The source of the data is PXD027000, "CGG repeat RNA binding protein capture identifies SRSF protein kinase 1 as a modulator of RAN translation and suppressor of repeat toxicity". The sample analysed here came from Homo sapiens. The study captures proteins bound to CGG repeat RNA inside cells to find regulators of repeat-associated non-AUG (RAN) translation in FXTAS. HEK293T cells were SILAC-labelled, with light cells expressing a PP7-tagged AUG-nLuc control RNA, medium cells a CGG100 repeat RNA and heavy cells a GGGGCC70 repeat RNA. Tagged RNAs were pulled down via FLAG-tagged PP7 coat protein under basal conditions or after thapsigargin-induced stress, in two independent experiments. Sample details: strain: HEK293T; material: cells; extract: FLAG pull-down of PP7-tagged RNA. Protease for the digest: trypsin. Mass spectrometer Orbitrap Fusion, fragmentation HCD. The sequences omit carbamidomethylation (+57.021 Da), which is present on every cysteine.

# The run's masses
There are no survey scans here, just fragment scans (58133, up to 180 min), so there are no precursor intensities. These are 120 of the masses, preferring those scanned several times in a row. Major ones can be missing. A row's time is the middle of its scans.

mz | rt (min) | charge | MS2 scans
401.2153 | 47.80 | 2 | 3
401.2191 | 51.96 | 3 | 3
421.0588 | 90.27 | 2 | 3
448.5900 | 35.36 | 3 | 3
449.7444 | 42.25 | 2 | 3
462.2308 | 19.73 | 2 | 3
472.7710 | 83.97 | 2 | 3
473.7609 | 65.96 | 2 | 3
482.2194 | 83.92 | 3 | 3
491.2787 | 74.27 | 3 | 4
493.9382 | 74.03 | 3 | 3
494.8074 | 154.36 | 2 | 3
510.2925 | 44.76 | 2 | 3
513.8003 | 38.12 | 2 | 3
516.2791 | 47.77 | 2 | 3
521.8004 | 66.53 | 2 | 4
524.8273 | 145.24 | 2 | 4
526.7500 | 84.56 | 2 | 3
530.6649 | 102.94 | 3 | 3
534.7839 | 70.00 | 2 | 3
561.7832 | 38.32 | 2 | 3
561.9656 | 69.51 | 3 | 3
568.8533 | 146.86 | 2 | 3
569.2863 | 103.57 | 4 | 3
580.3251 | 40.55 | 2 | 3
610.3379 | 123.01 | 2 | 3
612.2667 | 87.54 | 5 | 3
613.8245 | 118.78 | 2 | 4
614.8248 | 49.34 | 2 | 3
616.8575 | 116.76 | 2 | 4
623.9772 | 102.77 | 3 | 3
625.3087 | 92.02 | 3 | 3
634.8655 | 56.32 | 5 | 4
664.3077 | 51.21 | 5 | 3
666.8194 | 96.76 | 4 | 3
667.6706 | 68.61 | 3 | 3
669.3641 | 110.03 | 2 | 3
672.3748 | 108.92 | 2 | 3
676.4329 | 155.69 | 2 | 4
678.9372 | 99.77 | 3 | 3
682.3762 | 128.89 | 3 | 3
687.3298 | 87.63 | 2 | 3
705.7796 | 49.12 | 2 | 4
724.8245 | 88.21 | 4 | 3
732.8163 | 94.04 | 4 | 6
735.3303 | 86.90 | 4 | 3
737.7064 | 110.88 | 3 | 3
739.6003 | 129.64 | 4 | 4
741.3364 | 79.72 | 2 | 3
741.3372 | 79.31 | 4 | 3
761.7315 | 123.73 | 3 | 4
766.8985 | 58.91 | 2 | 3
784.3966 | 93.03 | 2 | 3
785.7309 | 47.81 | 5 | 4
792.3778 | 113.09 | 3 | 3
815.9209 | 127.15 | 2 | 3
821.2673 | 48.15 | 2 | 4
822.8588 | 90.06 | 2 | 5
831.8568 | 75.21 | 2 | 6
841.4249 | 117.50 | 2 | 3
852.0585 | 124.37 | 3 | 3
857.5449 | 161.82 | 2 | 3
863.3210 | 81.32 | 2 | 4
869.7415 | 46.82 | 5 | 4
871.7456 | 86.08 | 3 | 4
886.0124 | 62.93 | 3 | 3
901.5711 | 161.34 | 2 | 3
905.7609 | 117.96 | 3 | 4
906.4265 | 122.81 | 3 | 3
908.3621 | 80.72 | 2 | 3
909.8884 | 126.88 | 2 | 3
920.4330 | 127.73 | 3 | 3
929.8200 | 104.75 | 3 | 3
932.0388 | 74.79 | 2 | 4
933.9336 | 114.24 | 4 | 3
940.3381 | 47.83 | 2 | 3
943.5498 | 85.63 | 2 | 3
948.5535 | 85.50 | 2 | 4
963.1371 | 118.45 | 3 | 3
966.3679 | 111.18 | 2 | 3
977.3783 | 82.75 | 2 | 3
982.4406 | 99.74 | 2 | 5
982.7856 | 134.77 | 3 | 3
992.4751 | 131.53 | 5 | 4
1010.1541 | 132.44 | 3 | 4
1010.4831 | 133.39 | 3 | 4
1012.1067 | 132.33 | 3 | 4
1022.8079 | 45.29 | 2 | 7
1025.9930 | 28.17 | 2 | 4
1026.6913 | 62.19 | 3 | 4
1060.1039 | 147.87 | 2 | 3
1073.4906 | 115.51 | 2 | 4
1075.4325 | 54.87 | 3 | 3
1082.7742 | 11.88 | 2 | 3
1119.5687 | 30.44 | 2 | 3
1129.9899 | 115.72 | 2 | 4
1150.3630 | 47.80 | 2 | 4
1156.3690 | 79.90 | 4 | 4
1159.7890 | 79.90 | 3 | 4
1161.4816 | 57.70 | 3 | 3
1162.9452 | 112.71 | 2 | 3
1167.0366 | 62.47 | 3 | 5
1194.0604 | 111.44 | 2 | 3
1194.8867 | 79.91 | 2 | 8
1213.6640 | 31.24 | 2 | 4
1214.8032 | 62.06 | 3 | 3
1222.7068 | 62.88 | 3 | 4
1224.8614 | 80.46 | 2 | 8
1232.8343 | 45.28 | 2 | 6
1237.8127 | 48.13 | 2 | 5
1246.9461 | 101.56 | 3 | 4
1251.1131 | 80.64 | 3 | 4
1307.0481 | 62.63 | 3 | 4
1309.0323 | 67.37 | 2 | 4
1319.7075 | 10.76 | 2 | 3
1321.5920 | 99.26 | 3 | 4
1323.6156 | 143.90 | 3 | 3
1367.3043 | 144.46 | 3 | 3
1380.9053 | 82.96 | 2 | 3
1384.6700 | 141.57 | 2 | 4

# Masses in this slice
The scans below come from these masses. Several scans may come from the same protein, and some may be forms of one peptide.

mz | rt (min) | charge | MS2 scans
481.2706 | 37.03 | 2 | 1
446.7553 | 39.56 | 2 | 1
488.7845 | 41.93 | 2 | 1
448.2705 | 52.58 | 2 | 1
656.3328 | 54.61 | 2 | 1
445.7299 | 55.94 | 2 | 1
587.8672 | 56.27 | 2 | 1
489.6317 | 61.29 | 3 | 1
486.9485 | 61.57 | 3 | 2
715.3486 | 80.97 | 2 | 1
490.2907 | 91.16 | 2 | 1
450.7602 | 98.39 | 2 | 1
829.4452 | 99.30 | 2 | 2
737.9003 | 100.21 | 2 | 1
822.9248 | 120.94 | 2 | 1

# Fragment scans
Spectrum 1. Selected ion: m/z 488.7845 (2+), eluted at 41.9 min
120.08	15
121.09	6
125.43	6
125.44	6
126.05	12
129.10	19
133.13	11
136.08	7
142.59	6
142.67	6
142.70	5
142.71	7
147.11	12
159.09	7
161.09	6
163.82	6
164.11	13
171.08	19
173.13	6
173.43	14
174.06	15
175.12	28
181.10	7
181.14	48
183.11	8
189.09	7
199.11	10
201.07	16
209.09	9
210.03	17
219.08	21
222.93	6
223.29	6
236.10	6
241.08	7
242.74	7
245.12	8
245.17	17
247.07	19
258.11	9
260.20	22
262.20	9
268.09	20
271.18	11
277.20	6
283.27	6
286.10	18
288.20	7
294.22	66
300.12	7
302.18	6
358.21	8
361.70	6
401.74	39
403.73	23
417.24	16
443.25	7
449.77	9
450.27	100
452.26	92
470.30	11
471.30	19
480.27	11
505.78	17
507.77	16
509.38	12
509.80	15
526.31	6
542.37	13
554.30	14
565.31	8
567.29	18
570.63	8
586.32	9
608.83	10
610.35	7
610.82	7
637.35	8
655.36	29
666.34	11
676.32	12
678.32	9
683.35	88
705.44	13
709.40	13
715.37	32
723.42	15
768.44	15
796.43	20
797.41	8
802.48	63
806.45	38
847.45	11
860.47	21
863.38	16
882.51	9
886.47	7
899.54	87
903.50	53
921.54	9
Possible peptides: {"VR(+6)EYELR(+6)": 0.99}
Fragment ions:
181.14  y1
294.22  y2
586.32  y4
715.37  y5
262.20  b2
554.30  b4
683.35  b5
796.43  b6
164.11  y1-NH3
277.20  y2-NH3
860.47  y6-NH3
245.17  b2-NH3
526.31  a4
768.44  a6
480.27  parent-NH3^2
136.08  Imm-Y

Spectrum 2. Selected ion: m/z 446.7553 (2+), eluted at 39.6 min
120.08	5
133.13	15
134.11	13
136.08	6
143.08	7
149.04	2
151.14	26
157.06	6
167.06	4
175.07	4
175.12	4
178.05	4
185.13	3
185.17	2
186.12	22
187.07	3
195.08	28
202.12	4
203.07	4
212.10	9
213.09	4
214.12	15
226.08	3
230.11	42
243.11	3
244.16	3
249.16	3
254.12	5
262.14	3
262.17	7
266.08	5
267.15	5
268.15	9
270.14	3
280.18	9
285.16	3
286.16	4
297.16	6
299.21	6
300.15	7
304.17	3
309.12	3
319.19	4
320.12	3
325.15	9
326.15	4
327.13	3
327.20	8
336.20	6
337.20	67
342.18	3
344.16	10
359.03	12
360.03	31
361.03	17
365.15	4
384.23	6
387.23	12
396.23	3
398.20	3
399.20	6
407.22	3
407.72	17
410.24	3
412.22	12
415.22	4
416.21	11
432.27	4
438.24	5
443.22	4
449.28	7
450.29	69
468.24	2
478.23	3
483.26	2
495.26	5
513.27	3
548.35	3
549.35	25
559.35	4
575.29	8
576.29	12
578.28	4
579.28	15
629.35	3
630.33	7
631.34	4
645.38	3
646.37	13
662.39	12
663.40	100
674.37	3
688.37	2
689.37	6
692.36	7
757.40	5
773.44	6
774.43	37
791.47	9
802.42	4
Possible peptides: {"TQNVLGEK(+4)": 0.99}
Fragment ions:
151.14  y1
280.18  y2
337.20  y3
450.29  y4
549.35  y5
663.40  y6
230.11  b2
344.16  b3
443.22  b4
133.13  y1-H2O
134.11  y1-NH3
262.17  y2-H2O
319.19  y3-H2O
432.27  y4-H2O
646.37  y6-NH3
774.43  y7-NH3
387.23  y7-H2O^2
212.10  b2-H2O
213.09  b2-NH3
326.15  b3-H2O
327.13  b3-NH3
202.12  a2
438.24  parent-NH3^2
186.12  internal NV-CO
187.07  internal GE
214.12  internal NV
243.11  internal QN
300.15  internal LGE
327.20  internal NVL
342.18  internal QNV
384.23  internal NVLG

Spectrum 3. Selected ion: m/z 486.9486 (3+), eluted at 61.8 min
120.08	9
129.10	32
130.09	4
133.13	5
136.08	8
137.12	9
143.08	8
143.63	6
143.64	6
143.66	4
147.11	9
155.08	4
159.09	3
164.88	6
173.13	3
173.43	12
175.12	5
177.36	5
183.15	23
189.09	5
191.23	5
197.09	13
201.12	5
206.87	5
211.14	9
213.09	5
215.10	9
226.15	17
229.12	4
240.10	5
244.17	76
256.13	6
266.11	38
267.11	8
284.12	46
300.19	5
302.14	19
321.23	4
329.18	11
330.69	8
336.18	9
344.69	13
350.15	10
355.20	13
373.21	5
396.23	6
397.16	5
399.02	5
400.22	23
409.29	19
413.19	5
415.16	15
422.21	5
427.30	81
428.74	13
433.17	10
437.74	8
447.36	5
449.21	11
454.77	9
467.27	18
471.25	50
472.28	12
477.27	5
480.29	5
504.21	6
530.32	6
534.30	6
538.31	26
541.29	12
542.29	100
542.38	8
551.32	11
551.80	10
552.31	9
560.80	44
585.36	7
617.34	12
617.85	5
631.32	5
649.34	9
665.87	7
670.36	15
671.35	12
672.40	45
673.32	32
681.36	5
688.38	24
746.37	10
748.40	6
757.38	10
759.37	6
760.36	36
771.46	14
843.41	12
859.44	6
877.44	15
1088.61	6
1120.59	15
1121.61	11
Possible peptides: {"KPLPDHVSIVEPK": 0.99}
Fragment ions:
147.11  y1
244.17  y2
373.21  y3
472.28  y4
585.36  y5
672.40  y6
771.46  y7
454.77  y8^2
1120.59  y10
560.80  y10^2
617.34  y11^2
665.87  y12^2
226.15  b2
551.32  b5
688.38  b6
344.69  b6^2
437.74  b8^2
129.10  y1-H2O
130.09  y1-NH3
355.20  y3-H2O
551.80  y10-H2O^2
321.23  b3-H2O
534.30  b5-NH3
670.36  b6-H2O
671.35  b6-NH3
336.18  b6-NH3^2
428.74  b8-H2O^2
300.19  internal VSI
350.15  internal PDH
449.21  internal PDHV
649.34  internal PDHVSI

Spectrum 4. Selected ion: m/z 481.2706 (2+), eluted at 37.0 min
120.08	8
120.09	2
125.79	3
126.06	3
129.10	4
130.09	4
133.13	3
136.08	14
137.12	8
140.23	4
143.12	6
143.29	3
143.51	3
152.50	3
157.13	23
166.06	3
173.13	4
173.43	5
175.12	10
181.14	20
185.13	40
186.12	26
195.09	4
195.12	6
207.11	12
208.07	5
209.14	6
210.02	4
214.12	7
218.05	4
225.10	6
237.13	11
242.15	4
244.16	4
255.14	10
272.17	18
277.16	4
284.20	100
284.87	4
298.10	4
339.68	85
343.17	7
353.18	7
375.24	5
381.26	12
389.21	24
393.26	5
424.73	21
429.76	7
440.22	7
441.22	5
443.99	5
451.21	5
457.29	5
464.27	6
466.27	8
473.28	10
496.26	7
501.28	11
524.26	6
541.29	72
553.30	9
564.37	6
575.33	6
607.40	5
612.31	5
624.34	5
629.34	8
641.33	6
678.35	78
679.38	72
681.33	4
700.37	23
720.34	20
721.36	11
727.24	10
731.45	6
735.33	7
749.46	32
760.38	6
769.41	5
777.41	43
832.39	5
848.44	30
Possible peptides: {"IAVHCTVR(+6)": 0.99}
Fragment ions:
181.14  y1
381.26  y3
541.29  y4
678.35  y5
339.68  y5^2
777.41  y6
389.21  y6^2
848.44  y7
424.73  y7^2
185.13  b2
284.20  b3
524.26  y4-NH3
760.38  y6-NH3
157.13  a2
209.14  internal VH-CO
237.13  internal VH
298.10  internal HC

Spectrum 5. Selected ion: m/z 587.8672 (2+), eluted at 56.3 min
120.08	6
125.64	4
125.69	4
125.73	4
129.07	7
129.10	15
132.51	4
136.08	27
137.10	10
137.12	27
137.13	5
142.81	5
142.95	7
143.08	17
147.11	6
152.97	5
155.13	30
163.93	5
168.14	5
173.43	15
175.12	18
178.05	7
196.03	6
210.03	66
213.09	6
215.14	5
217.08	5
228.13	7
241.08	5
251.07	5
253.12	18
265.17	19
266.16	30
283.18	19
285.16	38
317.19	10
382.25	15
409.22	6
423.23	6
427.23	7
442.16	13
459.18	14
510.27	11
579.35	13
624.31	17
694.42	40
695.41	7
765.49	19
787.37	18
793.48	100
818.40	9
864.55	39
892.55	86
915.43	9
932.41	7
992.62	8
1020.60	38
Possible peptides: {"IR(+10)ELTAVVQK(+8)": 0.65, "another sequence or form": 0.35}
Fragment ions:
155.13  y1
283.18  y2
382.25  y3
694.42  b6
793.48  b7
892.55  b8
1020.60  b9
137.12  y1-H2O
265.17  y2-H2O
266.16  y2-NH3
765.49  a7
864.55  a8
579.35  parent-NH3^2

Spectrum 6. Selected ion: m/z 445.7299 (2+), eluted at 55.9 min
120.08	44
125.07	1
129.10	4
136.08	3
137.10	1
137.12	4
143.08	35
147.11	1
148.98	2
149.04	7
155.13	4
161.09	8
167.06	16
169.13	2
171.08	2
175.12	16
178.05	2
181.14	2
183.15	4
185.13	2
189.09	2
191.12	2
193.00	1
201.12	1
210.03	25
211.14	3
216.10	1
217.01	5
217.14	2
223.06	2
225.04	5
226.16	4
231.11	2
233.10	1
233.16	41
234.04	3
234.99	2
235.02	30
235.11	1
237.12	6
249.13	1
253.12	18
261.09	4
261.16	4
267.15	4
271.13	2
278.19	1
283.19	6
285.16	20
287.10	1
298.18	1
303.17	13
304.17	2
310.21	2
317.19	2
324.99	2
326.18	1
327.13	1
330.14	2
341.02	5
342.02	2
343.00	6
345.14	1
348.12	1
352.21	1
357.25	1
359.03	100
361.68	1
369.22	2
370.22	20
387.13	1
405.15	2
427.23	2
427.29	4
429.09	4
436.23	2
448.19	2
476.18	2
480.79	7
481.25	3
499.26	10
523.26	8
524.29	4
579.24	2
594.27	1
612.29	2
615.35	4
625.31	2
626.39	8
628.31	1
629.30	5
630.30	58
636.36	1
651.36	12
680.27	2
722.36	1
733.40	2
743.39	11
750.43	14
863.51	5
Possible peptides: {"FIMESGAK(+8)": 0.99}
Fragment ions:
155.13  y1
226.16  y2
283.19  y3
370.22  y4
499.26  y5
630.30  y6
743.39  y7
261.16  b2
137.12  y1-H2O
352.21  y4-H2O
481.25  y5-H2O
612.29  y6-H2O
233.16  a2
216.10  internal SGA
345.14  internal ESGA
348.12  internal MES
405.15  internal MESG
120.08  Imm-F

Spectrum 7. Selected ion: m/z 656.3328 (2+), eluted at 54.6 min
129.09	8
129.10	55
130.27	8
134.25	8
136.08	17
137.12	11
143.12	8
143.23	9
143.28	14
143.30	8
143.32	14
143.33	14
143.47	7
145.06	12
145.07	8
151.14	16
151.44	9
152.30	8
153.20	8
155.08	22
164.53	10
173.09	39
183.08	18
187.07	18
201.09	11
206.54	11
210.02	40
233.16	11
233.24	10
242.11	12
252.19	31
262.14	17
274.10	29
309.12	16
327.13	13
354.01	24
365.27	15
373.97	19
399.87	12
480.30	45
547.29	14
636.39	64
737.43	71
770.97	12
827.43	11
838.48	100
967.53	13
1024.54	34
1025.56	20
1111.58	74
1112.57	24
Possible peptides: {"EASGETTGVDITK(+4)": 0.99}
Fragment ions:
151.14  y1
252.19  y2
365.27  y3
480.30  y4
636.39  y6
737.43  y7
838.48  y8
967.53  y9
1024.54  y10
1111.58  y11
201.09  b2
547.29  y11-H2O^2
183.08  b2-H2O
327.13  b4-H2O
173.09  a2
145.06  internal SG
187.07  internal GE
274.10  internal SGE

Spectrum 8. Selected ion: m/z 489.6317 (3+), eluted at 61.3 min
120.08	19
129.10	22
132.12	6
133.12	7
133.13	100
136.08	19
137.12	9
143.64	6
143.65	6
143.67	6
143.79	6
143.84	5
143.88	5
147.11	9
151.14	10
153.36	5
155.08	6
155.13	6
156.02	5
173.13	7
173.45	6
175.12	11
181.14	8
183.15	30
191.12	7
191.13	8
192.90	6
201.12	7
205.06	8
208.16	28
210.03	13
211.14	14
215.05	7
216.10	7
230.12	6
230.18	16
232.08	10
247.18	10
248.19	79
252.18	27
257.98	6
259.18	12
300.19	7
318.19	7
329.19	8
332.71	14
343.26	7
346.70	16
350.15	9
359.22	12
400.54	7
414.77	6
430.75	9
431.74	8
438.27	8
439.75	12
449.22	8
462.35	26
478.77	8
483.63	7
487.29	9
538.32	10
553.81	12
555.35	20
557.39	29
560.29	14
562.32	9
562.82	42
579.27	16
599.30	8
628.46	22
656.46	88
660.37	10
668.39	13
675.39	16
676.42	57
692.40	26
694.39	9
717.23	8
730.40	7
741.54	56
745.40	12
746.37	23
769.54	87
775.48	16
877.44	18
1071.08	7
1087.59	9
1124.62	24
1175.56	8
Possible peptides: {"K(+4)PLPDHVSIVEPK(+4)": 0.99}
Fragment ions:
151.14  y1
248.19  y2
676.42  y6
775.48  y7
1124.62  y10
562.82  y10^2
230.18  b2
343.26  b3
555.35  b5
692.40  b6
346.70  b6^2
439.75  b8^2
133.13  y1-H2O
359.22  y3-H2O
553.81  y10-H2O^2
538.32  b5-NH3
430.75  b8-H2O^2
487.29  b9-H2O^2
483.63  parent-H2O^3
300.19  internal VSI
350.15  internal PDH
449.22  internal PDHV

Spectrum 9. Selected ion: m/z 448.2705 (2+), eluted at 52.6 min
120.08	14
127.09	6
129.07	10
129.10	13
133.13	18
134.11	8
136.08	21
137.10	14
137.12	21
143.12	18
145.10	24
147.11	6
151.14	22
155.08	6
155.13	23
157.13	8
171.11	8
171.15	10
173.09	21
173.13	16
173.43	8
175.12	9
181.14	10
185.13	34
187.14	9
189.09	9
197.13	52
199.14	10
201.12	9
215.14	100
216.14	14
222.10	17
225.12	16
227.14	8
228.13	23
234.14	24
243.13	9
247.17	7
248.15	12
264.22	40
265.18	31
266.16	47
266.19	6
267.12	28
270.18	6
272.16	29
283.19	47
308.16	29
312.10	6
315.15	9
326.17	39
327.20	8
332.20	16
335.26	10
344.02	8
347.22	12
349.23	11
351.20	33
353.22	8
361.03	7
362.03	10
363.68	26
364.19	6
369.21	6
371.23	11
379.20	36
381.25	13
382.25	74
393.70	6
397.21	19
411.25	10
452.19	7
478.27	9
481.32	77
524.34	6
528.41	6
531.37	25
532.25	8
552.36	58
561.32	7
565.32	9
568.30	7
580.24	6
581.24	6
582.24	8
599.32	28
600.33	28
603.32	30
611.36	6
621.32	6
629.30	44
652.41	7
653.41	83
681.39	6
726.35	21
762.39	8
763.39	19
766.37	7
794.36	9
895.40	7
Possible peptides: {"ELTAVVQK(+8)": 0.99}
Fragment ions:
155.13  y1
283.19  y2
382.25  y3
481.32  y4
552.36  y5
653.41  y6
327.20  y6^2
243.13  b2
137.12  y1-H2O
265.18  y2-H2O
266.16  y2-NH3
225.12  b2-H2O
326.17  b3-H2O
397.21  b4-H2O
215.14  a2
270.18  internal AVV
272.16  internal TAV
371.23  internal TAVV

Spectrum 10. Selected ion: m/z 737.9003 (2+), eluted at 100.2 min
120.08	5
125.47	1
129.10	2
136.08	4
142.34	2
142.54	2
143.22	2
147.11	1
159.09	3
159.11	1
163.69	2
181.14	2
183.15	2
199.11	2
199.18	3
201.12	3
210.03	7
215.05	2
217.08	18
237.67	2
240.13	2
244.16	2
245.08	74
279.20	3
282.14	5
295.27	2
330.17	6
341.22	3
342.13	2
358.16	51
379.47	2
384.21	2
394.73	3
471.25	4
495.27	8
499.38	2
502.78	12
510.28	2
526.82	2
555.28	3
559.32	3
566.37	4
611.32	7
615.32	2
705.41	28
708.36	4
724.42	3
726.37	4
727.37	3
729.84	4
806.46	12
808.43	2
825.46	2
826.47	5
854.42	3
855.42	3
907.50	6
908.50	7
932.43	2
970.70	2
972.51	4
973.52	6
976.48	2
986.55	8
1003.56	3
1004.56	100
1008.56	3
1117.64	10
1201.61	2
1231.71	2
Possible peptides: {"DEILPTTPISEQK(+4)": 0.99}
Fragment ions:
279.20  y2
495.27  y4
705.41  y6
806.46  y7
907.50  y8
1004.56  y9
502.78  y9^2
1117.64  y10
559.32  y10^2
245.08  b2
358.16  b3
471.25  b4
394.73  y7-H2O^2
986.55  y9-H2O
217.08  a2
330.17  a3
199.11  internal PT
201.12  internal IS

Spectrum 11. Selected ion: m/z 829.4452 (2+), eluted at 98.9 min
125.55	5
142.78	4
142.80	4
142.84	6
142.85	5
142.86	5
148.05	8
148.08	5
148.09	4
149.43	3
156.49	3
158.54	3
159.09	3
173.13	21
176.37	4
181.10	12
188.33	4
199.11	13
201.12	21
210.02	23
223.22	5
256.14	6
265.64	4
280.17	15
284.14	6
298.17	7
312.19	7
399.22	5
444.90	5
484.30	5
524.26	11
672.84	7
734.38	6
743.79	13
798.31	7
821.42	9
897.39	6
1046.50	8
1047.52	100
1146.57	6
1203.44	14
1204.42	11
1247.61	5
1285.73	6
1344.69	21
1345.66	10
Possible peptides: {"TVLPTVPESPEEEVK(+4)": 0.99}
Fragment ions:
734.38  y6
821.42  y7
1047.52  y9
524.26  y9^2
1146.57  y10
1247.61  y11
1344.69  y12
672.84  y12^2
201.12  b2
173.13  a2
181.10  internal PT-H2O
199.11  internal PT
280.17  internal PTV-H2O
298.17  internal PTV
312.19  internal LPT

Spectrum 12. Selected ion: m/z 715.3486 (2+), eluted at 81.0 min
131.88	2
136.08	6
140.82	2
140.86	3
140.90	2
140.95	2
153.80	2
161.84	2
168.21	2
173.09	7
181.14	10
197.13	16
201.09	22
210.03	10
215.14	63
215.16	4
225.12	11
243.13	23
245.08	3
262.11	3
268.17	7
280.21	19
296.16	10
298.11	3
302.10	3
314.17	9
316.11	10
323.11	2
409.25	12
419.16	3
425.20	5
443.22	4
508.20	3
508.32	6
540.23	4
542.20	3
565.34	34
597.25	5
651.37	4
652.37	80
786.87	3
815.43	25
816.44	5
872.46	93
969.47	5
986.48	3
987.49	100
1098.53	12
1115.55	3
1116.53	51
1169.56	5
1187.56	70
Possible peptides: {"ELAEDGYSGVEVR(+6)": 0.99}
Fragment ions:
181.14  y1
280.21  y2
409.25  y3
508.32  y4
565.34  y5
652.37  y6
815.43  y7
872.46  y8
987.49  y9
1116.53  y10
1187.56  y11
243.13  b2
314.17  b3
443.22  b4
969.47  y9-H2O
1098.53  y10-H2O
1169.56  y11-H2O
225.12  b2-H2O
296.16  b3-H2O
425.20  b4-H2O
540.23  b5-H2O
597.25  b6-H2O
215.14  a2
173.09  internal AE-CO
201.09  internal AE
245.08  internal ED
302.10  internal EDG
316.11  internal AED
136.08  Imm-Y

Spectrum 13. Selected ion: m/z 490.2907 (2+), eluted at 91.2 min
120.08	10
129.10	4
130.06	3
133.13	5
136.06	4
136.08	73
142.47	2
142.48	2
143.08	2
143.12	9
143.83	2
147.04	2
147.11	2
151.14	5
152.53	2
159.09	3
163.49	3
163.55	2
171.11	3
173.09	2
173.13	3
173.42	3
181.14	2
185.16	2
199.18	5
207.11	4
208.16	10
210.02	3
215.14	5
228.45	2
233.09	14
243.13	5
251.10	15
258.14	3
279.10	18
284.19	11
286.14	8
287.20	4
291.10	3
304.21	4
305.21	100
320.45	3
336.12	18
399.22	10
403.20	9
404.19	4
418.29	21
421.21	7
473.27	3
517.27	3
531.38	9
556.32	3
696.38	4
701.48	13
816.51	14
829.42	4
Possible peptides: {"YDGIILPGK(+4)": 0.99}
Fragment ions:
151.14  y1
208.16  y2
305.21  y3
418.29  y4
531.38  y5
701.48  y7
816.51  y8
279.10  b2
336.12  b3
133.13  y1-H2O
287.20  y3-H2O
251.10  a2
143.12  internal GI-CO
171.11  internal GI
284.19  internal GII
286.14  internal DGI
399.22  internal DGII
136.08  Imm-Y

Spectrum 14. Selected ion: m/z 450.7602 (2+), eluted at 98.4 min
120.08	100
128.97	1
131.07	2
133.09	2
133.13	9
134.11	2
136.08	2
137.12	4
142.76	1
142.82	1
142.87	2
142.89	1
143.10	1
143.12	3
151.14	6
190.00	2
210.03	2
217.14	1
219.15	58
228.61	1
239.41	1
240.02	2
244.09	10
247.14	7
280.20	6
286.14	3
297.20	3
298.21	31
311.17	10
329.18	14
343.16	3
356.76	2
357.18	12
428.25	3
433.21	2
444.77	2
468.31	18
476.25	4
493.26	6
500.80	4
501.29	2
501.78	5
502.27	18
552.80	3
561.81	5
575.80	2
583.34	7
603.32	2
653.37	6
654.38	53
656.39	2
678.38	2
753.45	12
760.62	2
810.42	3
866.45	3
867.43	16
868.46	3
Possible peptides: {"FVADGIFK(+4)": 0.99}
Fragment ions:
151.14  y1
298.21  y2
468.31  y4
583.34  y5
654.38  y6
753.45  y7
247.14  b2
433.21  b4
603.32  b6
133.13  y1-H2O
134.11  y1-NH3
280.20  y2-H2O
219.15  a2
244.09  internal ADG
286.14  internal VAD
343.16  internal VADG
357.18  internal ADGI
120.08  Imm-F

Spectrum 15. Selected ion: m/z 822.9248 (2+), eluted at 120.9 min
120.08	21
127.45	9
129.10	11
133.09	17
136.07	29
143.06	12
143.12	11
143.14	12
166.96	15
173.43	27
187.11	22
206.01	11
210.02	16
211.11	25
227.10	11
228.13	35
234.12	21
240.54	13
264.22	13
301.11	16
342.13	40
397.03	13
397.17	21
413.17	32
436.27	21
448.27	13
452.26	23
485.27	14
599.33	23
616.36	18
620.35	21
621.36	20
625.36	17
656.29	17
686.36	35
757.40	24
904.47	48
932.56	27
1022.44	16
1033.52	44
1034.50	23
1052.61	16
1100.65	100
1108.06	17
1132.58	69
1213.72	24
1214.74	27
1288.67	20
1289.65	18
Possible peptides: {"LNEGVVEFASYGDLK(+4)": 0.99}
Fragment ions:
264.22  y2
436.27  y4
599.33  y5
686.36  y6
757.40  y7
904.47  y8
1033.52  y9
1132.58  y10
1288.67  y12
228.13  b2
211.11  b2-NH3
397.17  b4-NH3
301.11  internal NEG
120.08  Imm-F
136.07  Imm-Y

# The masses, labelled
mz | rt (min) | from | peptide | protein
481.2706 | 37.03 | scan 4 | IAVHCTVR(+6) | RPL11
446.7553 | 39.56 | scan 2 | TQNVLGEK(+4) | RPS3
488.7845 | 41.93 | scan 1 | VR(+6)EYELR(+6) | RPL11
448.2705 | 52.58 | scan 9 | ELTAVVQK(+8) | RPS3
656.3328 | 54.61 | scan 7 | EASGETTGVDITK(+4) | ZC3H11A
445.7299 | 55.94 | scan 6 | FIMESGAK(+8) | RPS3
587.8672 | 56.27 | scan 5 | IR(+10)ELTAVVQK(+8) (uncertain) | RPS3, if the peptide is right
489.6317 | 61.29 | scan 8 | K(+4)PLPDHVSIVEPK(+4) | RPS3
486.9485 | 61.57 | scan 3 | KPLPDHVSIVEPK | RPS3
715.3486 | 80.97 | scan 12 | ELAEDGYSGVEVR(+6) | RPS3
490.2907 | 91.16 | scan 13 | YDGIILPGK(+4) | RPL11
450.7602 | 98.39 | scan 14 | FVADGIFK(+4) | RPS3
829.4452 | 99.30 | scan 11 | TVLPTVPESPEEEVK(+4) | ZC3H11A
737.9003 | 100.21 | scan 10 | DEILPTTPISEQK(+4) | RPS3
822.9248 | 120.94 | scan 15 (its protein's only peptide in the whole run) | LNEGVVEFASYGDLK(+4) | SRSF5 (rests on one peptide)

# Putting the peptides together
- Scans 1, 4 and 13: 3 peptides of Large ribosomal subunit protein uL5 (RPL11, P62913). These scans cover residues 68-75, 89-95 and 170-178 of its 178 residues.
- Scans 2, 3, 6, 8, 9, 10, 12 and 14: 7 peptides of Small ribosomal subunit protein uS3 (RPS3, P23396). These scans cover residues 11-18, 28-40, 55-62, 68-75, 125-132 and 202-227 of its 243 residues. Scan 5 may belong here too.
- Scans 7 and 11: 2 peptides of Zinc finger CCCH domain-containing protein 11A (ZC3H11A, O75152). These scans cover residues 100-114 and 541-553 of its 810 residues.